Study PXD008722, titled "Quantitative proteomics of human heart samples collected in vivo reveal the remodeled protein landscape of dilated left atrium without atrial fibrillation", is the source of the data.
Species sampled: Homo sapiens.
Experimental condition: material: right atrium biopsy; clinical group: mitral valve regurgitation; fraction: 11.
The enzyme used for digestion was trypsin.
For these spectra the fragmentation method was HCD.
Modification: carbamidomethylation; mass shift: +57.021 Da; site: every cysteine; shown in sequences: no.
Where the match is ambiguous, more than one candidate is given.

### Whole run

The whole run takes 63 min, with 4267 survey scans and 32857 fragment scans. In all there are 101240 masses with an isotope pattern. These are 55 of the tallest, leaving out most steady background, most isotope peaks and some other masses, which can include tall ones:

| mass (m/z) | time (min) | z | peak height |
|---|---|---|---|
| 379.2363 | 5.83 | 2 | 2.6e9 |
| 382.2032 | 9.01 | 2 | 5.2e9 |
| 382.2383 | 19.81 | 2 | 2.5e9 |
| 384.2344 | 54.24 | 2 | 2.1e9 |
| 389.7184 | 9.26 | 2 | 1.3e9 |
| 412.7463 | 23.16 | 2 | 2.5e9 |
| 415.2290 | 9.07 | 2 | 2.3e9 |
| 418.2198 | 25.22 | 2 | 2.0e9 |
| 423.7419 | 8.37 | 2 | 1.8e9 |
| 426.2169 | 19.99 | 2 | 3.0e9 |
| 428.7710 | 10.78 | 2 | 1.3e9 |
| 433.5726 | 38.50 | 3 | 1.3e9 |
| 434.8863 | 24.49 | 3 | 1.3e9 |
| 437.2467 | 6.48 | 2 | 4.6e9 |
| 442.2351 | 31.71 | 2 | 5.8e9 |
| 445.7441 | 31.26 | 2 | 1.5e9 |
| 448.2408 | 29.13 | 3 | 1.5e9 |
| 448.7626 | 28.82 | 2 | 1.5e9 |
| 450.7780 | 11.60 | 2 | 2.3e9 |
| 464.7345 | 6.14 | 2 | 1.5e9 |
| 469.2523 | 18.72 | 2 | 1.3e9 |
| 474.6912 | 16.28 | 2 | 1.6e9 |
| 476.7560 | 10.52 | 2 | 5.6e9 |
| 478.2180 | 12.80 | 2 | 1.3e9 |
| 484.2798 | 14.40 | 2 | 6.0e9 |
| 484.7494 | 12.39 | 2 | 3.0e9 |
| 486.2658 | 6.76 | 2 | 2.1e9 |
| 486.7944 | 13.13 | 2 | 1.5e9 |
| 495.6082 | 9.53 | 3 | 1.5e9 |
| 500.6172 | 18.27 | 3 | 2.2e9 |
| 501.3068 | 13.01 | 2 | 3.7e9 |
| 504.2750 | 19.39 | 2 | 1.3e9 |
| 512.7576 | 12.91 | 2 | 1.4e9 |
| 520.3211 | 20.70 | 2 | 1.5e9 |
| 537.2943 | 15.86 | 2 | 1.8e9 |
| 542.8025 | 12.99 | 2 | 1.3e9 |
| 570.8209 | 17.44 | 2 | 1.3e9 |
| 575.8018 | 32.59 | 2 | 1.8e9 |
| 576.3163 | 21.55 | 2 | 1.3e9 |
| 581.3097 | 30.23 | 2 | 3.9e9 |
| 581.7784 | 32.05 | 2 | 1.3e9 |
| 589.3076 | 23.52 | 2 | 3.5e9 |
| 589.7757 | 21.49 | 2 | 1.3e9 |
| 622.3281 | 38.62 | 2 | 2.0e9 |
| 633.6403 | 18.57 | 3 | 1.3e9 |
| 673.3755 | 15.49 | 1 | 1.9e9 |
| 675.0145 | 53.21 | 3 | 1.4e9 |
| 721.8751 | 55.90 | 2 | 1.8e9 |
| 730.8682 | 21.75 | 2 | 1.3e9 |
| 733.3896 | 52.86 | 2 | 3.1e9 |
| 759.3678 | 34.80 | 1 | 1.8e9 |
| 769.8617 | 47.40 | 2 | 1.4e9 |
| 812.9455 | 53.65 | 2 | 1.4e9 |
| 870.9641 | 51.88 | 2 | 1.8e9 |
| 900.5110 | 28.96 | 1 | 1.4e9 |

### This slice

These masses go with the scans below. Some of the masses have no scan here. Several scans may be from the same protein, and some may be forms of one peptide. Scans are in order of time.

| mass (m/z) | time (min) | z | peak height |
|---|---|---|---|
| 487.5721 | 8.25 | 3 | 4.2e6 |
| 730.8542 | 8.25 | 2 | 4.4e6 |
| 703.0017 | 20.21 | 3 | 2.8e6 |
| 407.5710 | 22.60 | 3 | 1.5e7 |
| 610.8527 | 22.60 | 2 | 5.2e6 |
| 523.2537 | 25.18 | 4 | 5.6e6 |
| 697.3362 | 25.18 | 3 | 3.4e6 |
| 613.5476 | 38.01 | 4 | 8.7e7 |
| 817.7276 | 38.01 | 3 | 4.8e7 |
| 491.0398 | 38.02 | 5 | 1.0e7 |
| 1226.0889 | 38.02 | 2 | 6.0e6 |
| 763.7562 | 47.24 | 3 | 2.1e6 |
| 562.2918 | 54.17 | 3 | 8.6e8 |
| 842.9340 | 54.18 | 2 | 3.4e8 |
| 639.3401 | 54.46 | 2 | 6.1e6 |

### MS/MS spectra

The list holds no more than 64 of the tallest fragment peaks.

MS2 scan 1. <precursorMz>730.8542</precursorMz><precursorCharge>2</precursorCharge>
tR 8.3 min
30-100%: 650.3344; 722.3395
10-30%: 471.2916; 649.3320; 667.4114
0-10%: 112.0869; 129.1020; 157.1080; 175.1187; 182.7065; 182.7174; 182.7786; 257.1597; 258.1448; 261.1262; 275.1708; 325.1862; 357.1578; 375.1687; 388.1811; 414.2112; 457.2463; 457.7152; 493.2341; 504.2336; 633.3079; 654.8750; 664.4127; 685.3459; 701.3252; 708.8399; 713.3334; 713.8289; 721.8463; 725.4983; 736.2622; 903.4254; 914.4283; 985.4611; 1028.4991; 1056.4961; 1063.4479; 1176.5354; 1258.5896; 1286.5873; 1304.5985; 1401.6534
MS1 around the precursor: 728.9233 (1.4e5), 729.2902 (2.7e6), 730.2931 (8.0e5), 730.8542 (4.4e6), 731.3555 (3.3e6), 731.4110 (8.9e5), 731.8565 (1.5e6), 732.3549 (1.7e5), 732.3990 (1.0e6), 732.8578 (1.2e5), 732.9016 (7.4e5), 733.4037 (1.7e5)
Candidate: RQLCGGNQAATER
How sure: 99%
Source protein: Ran-binding protein 10 (RANBP10, Q6VN20)
Peak labels: imm. R-17 (112.0869) | y1-18 (157.1080) | y1 (175.1187) | y3-17 (388.1811) | b8^2+ (457.7152) | b9^2+ (493.2341) | parent-18^2+ (721.8463) | parent-17^2+ (722.3395) | y9 (903.4254) | b8 (914.4283) | b9 (985.4611) | a10 (1028.4991) | b10 (1056.4961) | y10 (1063.4479) | y11 (1176.5354) | a12 (1258.5896) | b12 (1286.5873) | y12 (1304.5985)

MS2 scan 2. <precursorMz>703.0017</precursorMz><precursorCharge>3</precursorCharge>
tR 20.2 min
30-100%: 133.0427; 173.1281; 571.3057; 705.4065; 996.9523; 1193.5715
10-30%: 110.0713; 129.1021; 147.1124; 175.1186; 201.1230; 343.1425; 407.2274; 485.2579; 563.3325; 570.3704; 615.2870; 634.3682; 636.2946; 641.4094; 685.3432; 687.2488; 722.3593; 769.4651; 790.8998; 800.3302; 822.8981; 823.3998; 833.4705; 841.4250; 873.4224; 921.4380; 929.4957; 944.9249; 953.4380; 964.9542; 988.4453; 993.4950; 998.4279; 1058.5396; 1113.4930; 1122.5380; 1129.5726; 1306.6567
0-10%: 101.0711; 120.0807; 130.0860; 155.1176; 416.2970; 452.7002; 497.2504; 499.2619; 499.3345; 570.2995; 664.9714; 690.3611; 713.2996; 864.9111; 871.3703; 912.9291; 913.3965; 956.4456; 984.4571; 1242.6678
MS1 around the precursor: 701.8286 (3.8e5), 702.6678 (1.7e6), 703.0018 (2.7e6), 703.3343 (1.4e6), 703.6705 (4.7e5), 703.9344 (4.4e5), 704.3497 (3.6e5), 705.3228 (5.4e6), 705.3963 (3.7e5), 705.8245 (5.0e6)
Candidate: LSCTSNHLAECQAAM[+15.9949]LRK picked at isotope +1
How sure: 99%
Source protein: FYVE and coiled-coil domain-containing protein 1 (FYCO1, Q9BQS8)
Peak labels: imm. Q (101.0711) | imm. H (110.0713) | y1-18 (129.1021) | y1-17 (130.0860) | imm. C(cam) (133.0427) | y1 (147.1124) | a2 (173.1281) | b2 (201.1230) | b3-18 (343.1425) | y3 (416.2970) | y8^2+ (497.2504) | y4-64 (499.3345) | y4 (563.3325) | y5-64 (570.3704) | y5 (634.3682) | y6-64 (641.4094) | y17^3+ (664.9714) | y12-64^2+ (690.3611) | y6 (705.4065) | y12^2+ (722.3593) | y7-64 (769.4651) | y14-64^2+ (790.8998) | b7 (800.3302) | y14^2+ (822.8981) | y14^2+ isotope (823.3998) | y7 (833.4705) | y15-64^2+ (841.4250) | y15-17^2+ (864.9111) | y15^2+ (873.4224) | y16-64^2+ (921.4380) | y8-64 (929.4957) | y16-17^2+ (944.9249) | y16^2+ (953.4380) | y17-64^2+ (964.9542) | b9 (984.4571) | y17-17^2+ (988.4453) | y8 (993.4950) | y17^2+ (996.9523) | y9-64 (1058.5396) | b10 (1113.4930) | y9 (1122.5380) | y10-64 (1129.5726) | y10 (1193.5715) | y11 (1306.6567)

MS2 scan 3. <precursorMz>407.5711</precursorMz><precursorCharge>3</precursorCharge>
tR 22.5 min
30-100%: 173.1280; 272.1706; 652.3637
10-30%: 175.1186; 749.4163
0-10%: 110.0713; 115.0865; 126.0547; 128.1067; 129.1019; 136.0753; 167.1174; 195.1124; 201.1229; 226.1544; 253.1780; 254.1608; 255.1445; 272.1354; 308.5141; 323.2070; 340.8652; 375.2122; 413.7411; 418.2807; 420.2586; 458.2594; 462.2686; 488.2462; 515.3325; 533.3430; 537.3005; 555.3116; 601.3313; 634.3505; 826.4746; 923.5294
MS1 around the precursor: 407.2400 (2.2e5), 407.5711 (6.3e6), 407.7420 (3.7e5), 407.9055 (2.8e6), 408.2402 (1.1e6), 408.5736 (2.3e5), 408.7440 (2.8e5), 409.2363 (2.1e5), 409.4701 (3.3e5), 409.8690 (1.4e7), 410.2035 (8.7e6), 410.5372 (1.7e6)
Candidate: SLPPPKLTDPR
How sure: 99%
Source protein: NADH dehydrogenase [ubiquinone] 1 subunit C2 (NDUFC2, O95298) (or a close relative)
Peak labels: internal PP-28 (167.1174) | a2 (173.1280) | y1 (175.1186) | internal PP (195.1124) | b2 (201.1229) | internal PK (226.1544) | y2-18 (254.1608) | y2-17 (255.1445) | y2 (272.1706) | y8^3+ (308.5141) | internal PPK (323.2070) | y9^3+ (340.8652) | y7^2+ (413.7411) | internal PPPK (420.2586) | internal KLTD (458.2594) | y8^2+ (462.2686) | y4 (488.2462) | internal PPPKL (533.3430) | internal PKLTD (555.3116) | y5 (601.3313) | internal PPKLTD (652.3637) | y7 (826.4746) | y8 (923.5294)

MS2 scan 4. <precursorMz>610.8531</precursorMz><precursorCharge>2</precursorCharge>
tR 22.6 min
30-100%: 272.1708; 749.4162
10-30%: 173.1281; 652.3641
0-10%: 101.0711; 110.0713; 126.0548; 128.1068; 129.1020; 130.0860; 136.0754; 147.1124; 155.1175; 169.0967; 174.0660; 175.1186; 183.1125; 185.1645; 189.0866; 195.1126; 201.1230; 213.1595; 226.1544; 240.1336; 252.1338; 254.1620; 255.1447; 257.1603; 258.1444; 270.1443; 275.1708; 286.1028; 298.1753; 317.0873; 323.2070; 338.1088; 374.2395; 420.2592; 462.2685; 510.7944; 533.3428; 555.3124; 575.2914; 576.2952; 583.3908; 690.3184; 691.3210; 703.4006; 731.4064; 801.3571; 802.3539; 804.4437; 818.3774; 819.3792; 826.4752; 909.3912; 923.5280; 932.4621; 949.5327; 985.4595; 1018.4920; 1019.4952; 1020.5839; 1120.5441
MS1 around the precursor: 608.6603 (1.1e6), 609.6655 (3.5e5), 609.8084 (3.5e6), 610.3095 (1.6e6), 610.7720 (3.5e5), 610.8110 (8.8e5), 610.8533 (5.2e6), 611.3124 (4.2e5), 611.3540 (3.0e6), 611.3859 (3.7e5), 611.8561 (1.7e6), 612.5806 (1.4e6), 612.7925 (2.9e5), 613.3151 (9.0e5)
Same neutral mass as scan 3, at another charge and at about the same time. The peaks in common include that scan's b2, y1, y2, y7, y8 and y8^2+.
Candidate: SLPPPKLTDPR
How sure: 99%
Source protein: NADH dehydrogenase [ubiquinone] 1 subunit C2 (NDUFC2, O95298) (or a close relative)
Peak labels: a2 (173.1281) | y1 (175.1186) | b2-18 (183.1125) | internal PP (195.1126) | b2 (201.1230) | internal PK (226.1544) | y2-18 (254.1620) | y2-17 (255.1447) | y2 (272.1708) | b3 (298.1753) | internal PPK (323.2070) | internal PPPK (420.2592) | y8^2+ (462.2685) | y9^2+ (510.7944) | internal PPPKL (533.3428) | internal PKLTD (555.3124) | internal PPKLTD (652.3641) | y7 (826.4752) | y8 (923.5280) | b9 (949.5327) | y9 (1020.5839)

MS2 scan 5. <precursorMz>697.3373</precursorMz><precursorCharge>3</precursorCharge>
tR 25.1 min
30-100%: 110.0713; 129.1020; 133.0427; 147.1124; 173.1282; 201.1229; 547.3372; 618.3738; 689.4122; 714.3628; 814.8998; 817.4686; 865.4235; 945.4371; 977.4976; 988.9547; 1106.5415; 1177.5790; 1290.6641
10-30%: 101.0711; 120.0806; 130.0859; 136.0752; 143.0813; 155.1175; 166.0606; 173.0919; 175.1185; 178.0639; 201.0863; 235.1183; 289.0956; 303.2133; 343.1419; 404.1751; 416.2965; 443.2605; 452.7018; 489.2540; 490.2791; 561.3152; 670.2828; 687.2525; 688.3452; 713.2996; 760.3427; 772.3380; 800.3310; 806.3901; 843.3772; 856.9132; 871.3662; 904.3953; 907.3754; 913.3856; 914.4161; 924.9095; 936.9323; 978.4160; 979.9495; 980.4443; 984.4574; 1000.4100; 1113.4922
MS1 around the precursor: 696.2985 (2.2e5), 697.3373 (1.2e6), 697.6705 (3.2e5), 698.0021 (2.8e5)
Candidate: LSCTSNHLAECQAAMLRK
How sure: 99%
Source protein: FYVE and coiled-coil domain-containing protein 1 (FYCO1, Q9BQS8)
Peak labels: imm. Q (101.0711) | imm. H (110.0713) | y1-18 (129.1020) | y1-17 (130.0859) | imm. C(cam) (133.0427) | internal AA (143.0813) | y1 (147.1124) | internal AE-28 (173.0919) | a2 (173.1282) | internal AE (201.0863) | b2 (201.1229) | internal CQ (289.0956) | y2 (303.2133) | b3-18 (343.1419) | y3 (416.2965) | y8^2+ (489.2540) | y4 (547.3372) | y5 (618.3738) | y6 (689.4122) | y12^2+ (714.3628) | b14^2+ (772.3380) | b7 (800.3310) | y14-17^2+ (806.3901) | y14^2+ (814.8998) | y7 (817.4686) | y15-17^2+ (856.9132) | y15^2+ (865.4235) | y16-17^2+ (936.9323) | y16^2+ (945.4371) | y8 (977.4976) | y17-18^2+ (979.9495) | y17-17^2+ (980.4443) | b9 (984.4574) | y17^2+ (988.9547) | y9 (1106.5415) | b10 (1113.4922) | y10 (1177.5790) | y11 (1290.6641)

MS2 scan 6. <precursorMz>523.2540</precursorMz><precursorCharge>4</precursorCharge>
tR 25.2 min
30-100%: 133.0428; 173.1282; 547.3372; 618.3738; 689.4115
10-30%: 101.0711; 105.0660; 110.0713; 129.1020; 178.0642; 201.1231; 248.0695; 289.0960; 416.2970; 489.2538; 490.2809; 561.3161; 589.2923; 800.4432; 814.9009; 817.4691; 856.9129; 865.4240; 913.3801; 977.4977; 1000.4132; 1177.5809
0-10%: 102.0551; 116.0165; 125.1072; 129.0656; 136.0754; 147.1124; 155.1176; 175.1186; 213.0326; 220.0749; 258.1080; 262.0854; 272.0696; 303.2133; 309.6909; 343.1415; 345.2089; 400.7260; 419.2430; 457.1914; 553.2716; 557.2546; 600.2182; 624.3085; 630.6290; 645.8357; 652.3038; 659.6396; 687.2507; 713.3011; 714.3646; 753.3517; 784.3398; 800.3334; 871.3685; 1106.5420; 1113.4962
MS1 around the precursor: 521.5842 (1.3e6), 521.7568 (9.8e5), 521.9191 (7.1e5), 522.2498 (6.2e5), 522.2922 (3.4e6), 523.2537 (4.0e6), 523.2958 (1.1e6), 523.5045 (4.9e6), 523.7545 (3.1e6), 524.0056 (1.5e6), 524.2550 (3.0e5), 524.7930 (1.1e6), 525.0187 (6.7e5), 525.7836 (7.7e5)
Same neutral mass as scan 5, at another charge and at about the same time. Recurring here: scan 5's y7, y8, y8^2+, y9, y10, y12^2+, y14^2+ and y15^2+.
Candidate: LSCTSNHLAECQAAMLRK
How sure: 99%
Source protein: FYVE and coiled-coil domain-containing protein 1 (FYCO1, Q9BQS8)
Peak labels: imm. Q (101.0711) | imm. E (102.0551) | imm. H (110.0713) | y1-18 (129.1020) | imm. C(cam) (133.0428) | y1 (147.1124) | a2 (173.1282) | b2 (201.1231) | internal SC-28 (220.0749) | internal SC (248.0695) | internal CT (262.0854) | internal CQ (289.0960) | y2 (303.2133) | y5^2+ (309.6909) | b3-18 (343.1415) | y6^2+ (345.2089) | y7-17^2+ (400.7260) | y3 (416.2970) | y8^2+ (489.2538) | y4 (547.3372) | b10^2+ (557.2546) | y10^2+ (589.2923) | y5 (618.3738) | y16^3+ (630.6290) | y11^2+ (645.8357) | y17^3+ (659.6396) | y6 (689.4115) | y12^2+ (714.3646) | b7 (800.3334) | y7-17 (800.4432) | y14^2+ (814.9009) | y7 (817.4691) | y15-17^2+ (856.9129) | y15^2+ (865.4240) | y8 (977.4977) | y9 (1106.5420) | b10 (1113.4962) | y10 (1177.5809)

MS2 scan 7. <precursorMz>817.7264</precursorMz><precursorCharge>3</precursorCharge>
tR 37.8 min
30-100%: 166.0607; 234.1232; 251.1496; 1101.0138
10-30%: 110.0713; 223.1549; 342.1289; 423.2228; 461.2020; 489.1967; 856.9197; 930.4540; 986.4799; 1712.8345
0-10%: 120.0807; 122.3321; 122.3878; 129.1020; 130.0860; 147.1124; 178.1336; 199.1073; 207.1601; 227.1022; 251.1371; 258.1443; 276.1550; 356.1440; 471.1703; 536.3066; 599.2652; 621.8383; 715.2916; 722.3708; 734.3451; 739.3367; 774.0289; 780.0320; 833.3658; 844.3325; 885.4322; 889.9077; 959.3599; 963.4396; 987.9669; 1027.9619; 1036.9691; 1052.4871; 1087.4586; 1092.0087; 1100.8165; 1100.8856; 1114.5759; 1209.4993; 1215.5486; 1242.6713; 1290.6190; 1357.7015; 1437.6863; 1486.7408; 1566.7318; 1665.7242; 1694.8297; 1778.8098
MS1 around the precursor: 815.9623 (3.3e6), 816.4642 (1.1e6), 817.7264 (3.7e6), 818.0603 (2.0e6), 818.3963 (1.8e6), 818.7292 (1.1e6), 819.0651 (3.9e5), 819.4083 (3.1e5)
Candidate: LHPEDFPEEDKKTYGEIFEK
How sure: 99%
Source protein: NADH dehydrogenase [ubiquinone] 1 subunit C2 (NDUFC2, O95298)
Peak labels: imm. H (110.0713) | imm. F (120.0807) | y1-18 (129.1020) | y1-17 (130.0860) | y1 (147.1124) | internal PE-28 (199.1073) | a2 (223.1549) | internal PE (227.1022) | b2 (251.1496) | y2-18 (258.1443) | y2 (276.1550) | internal PED (342.1289) | internal PEE (356.1440) | y3 (423.2228) | internal PEED (471.1703) | internal PEDF (489.1967) | y4 (536.3066) | internal PEEDK (599.2652) | y10^2+ (621.8383) | internal PEDFPE (715.2916) | y6 (722.3708) | y18^3+ (734.3451) | b6 (739.3367) | y19^3+ (780.0320) | y14^2+ (856.9197) | y7 (885.4322) | y15^2+ (930.4540) | y8 (986.4799) | y16^2+ (987.9669) | y17^2+ (1052.4871) | y18-18^2+ (1092.0087) | y18^2+ (1101.0138) | y9 (1114.5759) | b10 (1209.4993) | y10 (1242.6713) | y11 (1357.7015) | y12 (1486.7408) | b13 (1566.7318) | y14-18 (1694.8297) | y14 (1712.8345)

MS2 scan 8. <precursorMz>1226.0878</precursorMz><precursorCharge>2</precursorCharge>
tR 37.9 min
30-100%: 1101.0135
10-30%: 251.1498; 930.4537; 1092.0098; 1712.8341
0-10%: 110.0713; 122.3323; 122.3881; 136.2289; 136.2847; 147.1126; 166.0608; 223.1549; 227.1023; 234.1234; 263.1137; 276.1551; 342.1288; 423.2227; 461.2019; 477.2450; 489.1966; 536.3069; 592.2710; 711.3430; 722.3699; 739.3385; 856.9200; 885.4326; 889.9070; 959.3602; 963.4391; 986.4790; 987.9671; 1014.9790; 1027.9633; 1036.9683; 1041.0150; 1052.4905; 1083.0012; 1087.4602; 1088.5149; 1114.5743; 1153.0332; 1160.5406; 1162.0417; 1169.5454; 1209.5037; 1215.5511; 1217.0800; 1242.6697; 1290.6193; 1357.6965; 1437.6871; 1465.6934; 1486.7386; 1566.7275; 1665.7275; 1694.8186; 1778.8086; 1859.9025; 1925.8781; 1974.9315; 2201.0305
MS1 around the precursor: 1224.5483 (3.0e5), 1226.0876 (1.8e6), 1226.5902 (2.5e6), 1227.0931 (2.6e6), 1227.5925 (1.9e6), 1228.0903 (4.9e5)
Same neutral mass as scan 7, in a different charge state and at about the same time. Shared peaks include that scan's y11, y12, y14, y14^2+, y15^2+, y16^2+, y17^2+ and y18^2+.
Candidate: LHPEDFPEEDKKTYGEIFEK
How sure: 99%
Source protein: NADH dehydrogenase [ubiquinone] 1 subunit C2 (NDUFC2, O95298)
Peak labels: imm. H (110.0713) | y1 (147.1126) | a2 (223.1549) | internal PE (227.1023) | b2 (251.1498) | y2 (276.1551) | internal PED (342.1288) | y3 (423.2227) | b4 (477.2450) | internal PEDF (489.1966) | y4 (536.3069) | b5 (592.2710) | a6 (711.3430) | y6 (722.3699) | b6 (739.3385) | y14^2+ (856.9200) | y7 (885.4326) | y15^2+ (930.4537) | y8 (986.4790) | y16^2+ (987.9671) | b17^2+ (1014.9790) | y17^2+ (1052.4905) | b18^2+ (1088.5149) | y18-18^2+ (1092.0098) | y18^2+ (1101.0135) | y9 (1114.5743) | b19^2+ (1153.0332) | y19-18^2+ (1160.5406) | y19^2+ (1169.5454) | b10 (1209.5037) | parent-18^2+ (1217.0800) | y10 (1242.6697) | y11 (1357.6965) | b12 (1465.6934) | y12 (1486.7386) | b13 (1566.7275) | y14-18 (1694.8186) | y14 (1712.8341) | y15 (1859.9025) | y16 (1974.9315) | y18 (2201.0305)

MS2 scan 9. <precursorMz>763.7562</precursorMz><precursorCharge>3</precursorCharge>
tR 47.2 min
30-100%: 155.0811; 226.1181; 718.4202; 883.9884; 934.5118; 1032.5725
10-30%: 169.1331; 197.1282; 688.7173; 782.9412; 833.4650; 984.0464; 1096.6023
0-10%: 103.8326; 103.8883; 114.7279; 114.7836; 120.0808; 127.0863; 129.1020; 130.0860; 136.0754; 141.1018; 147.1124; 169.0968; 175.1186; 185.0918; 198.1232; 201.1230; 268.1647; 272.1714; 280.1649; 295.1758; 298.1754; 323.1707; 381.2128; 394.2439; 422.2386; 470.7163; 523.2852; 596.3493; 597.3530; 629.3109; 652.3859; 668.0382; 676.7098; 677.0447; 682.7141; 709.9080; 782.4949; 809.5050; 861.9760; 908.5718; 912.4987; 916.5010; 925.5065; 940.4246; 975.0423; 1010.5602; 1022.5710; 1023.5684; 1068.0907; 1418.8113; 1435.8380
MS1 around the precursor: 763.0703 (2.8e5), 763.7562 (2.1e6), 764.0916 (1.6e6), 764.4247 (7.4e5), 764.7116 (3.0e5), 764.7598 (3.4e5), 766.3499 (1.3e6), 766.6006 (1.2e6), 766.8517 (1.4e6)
Candidate: PGAPVTTTEPVTVQEILQRPR
How sure: 99%
Source protein: Myosin-binding protein C, cardiac-type (MYBPC3, Q14896)
Peak labels: a2 (127.0863) | internal AP-28 (141.1018) | b2 (155.0811) | internal AP (169.0968) | internal PV-28 (169.1331) | y1 (175.1186) | internal PV (197.1282) | a3 (198.1232) | internal VT (201.1230) | b3 (226.1181) | internal APV (268.1647) | y2 (272.1714) | internal PVT-18 (280.1649) | a4 (295.1758) | internal PVT (298.1754) | b4 (323.1707) | a5 (394.2439) | b5 (422.2386) | b6 (523.2852) | internal PVTTTE (629.3109) | y5-17 (652.3859) | y18^3+ (688.7173) | y12-17^2+ (709.9080) | y12^2+ (718.4202) | y6 (782.4949) | y13^2+ (782.9412) | y14^2+ (833.4650) | y15^2+ (883.9884) | y16-18^2+ (925.5065) | y16^2+ (934.5118) | y17-18^2+ (975.0423) | y17^2+ (984.0464) | y8-17 (1022.5710) | y18-18^2+ (1023.5684) | y18^2+ (1032.5725) | y19^2+ (1068.0907) | y20^2+ (1096.6023) | y12-17 (1418.8113) | y12 (1435.8380)

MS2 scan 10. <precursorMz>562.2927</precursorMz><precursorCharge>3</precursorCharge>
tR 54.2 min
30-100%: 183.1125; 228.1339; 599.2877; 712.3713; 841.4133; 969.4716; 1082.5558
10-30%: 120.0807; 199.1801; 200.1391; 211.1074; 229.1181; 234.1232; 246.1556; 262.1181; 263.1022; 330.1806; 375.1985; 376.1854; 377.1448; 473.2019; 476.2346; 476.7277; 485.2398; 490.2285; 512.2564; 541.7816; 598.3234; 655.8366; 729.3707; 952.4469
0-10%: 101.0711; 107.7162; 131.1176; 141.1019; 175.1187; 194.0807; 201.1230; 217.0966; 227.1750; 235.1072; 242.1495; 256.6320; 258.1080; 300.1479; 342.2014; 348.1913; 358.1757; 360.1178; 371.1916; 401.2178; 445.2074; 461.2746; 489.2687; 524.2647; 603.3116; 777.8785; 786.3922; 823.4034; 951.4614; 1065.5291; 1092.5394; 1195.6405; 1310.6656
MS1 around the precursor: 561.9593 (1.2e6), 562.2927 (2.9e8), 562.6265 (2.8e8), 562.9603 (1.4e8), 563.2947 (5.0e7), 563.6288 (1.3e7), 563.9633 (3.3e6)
Candidate: LNFDLIQELSHEAR
How sure: 99%
Source protein: Myosin-binding protein C, cardiac-type (MYBPC3, Q14896)
Peak labels: imm. Q (101.0711) | imm. F (120.0807) | y1 (175.1187) | internal LS-18 (183.1125) | internal LI-28 (199.1801) | a2 (200.1391) | internal LS (201.1230) | b2-17 (211.1074) | internal LI (227.1750) | b2 (228.1339) | internal DL (229.1181) | internal NF-28 (234.1232) | internal FD-28 (235.1072) | internal IQ (242.1495) | y2 (246.1556) | y4^2+ (256.6320) | internal QE (258.1080) | internal NF (262.1181) | internal FD (263.1022) | y5^2+ (300.1479) | internal DLI (342.2014) | b3-17 (358.1757) | internal IQE (371.1916) | b3 (375.1985) | internal FDL (376.1854) | internal NFD (377.1448) | b4-17 (473.2019) | y8-18^2+ (476.2346) | y8-17^2+ (476.7277) | y8^2+ (485.2398) | internal FDLI (489.2687) | b4 (490.2285) | y4 (512.2564) | y9^2+ (541.7816) | y10^2+ (598.3234) | y5 (599.2877) | b5 (603.3116) | b11^2+ (655.8366) | y6 (712.3713) | y12^2+ (729.3707) | y13-17^2+ (777.8785) | y13^2+ (786.3922) | y7-18 (823.4034) | y7 (841.4133) | y8-18 (951.4614) | y8-17 (952.4469) | y8 (969.4716) | y9-17 (1065.5291) | y9 (1082.5558) | y10 (1195.6405) | b11 (1310.6656)

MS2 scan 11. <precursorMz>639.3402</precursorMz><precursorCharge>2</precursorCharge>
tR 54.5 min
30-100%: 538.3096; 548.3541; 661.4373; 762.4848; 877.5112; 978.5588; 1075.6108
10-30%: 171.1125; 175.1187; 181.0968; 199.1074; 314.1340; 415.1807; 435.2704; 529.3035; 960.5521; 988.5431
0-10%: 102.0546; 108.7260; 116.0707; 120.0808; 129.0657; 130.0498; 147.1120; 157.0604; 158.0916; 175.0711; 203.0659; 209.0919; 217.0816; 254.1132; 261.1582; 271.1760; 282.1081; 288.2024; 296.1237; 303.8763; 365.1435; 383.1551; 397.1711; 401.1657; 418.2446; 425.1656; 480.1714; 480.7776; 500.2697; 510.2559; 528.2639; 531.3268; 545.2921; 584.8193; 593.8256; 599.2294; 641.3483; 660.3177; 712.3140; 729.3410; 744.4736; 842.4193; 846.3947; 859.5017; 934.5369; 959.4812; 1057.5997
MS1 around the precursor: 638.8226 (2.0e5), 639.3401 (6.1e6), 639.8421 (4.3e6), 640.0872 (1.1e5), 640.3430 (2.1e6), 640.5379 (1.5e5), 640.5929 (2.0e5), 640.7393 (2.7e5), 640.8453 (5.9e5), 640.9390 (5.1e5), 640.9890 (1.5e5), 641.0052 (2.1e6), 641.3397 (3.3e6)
Candidate: N[+0.9840]SPTDTILFIR
How sure: 98%
Source protein: Myosin-binding protein C, cardiac-type (MYBPC3, Q14896)
Peak labels: imm. F (120.0808) | y1-17 (158.0916) | internal PT-28 (171.1125) | a2 (175.0711) | y1 (175.1187) | internal PT-18 (181.0968) | internal PT (199.1074) | b2 (203.0659) | internal TD (217.0816) | internal LF (261.1582) | y2-17 (271.1760) | b3-18 (282.1081) | y2 (288.2024) | internal PTD-18 (296.1237) | internal PTD (314.1340) | b4-18 (383.1551) | b4 (401.1657) | internal PTDT (415.1807) | y3-17 (418.2446) | y3 (435.2704) | y8-18^2+ (480.7776) | internal PTDTI (528.2639) | y9-18^2+ (529.3035) | y4-17 (531.3268) | y9^2+ (538.3096) | y4 (548.3541) | b6-18 (599.2294) | internal PTDTIL (641.3483) | y5 (661.4373) | b7-18 (712.3140) | y6-18 (744.4736) | y6 (762.4848) | y7-18 (859.5017) | y7 (877.5112) | y8-18 (960.5521) | y8 (978.5588) | y9-18 (1057.5997) | y9 (1075.6108)

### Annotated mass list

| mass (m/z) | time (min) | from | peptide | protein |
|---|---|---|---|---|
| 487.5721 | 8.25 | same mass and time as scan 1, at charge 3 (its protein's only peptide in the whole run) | RQLCGGNQAATER | RANBP10 (rests on one peptide) |
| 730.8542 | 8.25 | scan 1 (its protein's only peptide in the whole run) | RQLCGGNQAATER | RANBP10 (rests on one peptide) |
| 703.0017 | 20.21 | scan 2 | LSCTSNHLAECQAAM[+15.9949]LRK picked at isotope +1 | FYCO1 |
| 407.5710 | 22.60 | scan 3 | SLPPPKLTDPR | NDUFC2 (or a close relative) |
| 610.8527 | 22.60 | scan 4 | SLPPPKLTDPR | NDUFC2 (or a close relative) |
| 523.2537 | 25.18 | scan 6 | LSCTSNHLAECQAAMLRK | FYCO1 |
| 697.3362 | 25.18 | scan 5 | LSCTSNHLAECQAAMLRK | FYCO1 |
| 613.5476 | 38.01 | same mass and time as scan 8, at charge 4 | LHPEDFPEEDKKTYGEIFEK | NDUFC2 |
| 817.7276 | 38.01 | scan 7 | LHPEDFPEEDKKTYGEIFEK | NDUFC2 |
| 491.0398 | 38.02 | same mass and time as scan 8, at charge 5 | LHPEDFPEEDKKTYGEIFEK | NDUFC2 |
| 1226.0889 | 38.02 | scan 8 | LHPEDFPEEDKKTYGEIFEK | NDUFC2 |
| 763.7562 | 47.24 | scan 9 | PGAPVTTTEPVTVQEILQRPR | MYBPC3 |
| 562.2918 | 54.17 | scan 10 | LNFDLIQELSHEAR | MYBPC3 |
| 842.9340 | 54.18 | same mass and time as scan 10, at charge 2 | LNFDLIQELSHEAR | MYBPC3 |
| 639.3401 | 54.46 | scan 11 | N[+0.9840]SPTDTILFIR | MYBPC3 |

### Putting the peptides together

- Scans 3, 4, 7 and 8: 2 peptides of NADH dehydrogenase [ubiquinone] 1 subunit C2 (NDUFC2, O95298). These scans cover residues 19-29 and 95-114 of its 119 residues. 1 of the peptides could also come from a close relative.
- Scans 9, 10 and 11: 3 peptides of Myosin-binding protein C, cardiac-type (MYBPC3, Q14896). These scans cover residues 821-834, 952-972 and 1023-1033 of its 1274 residues.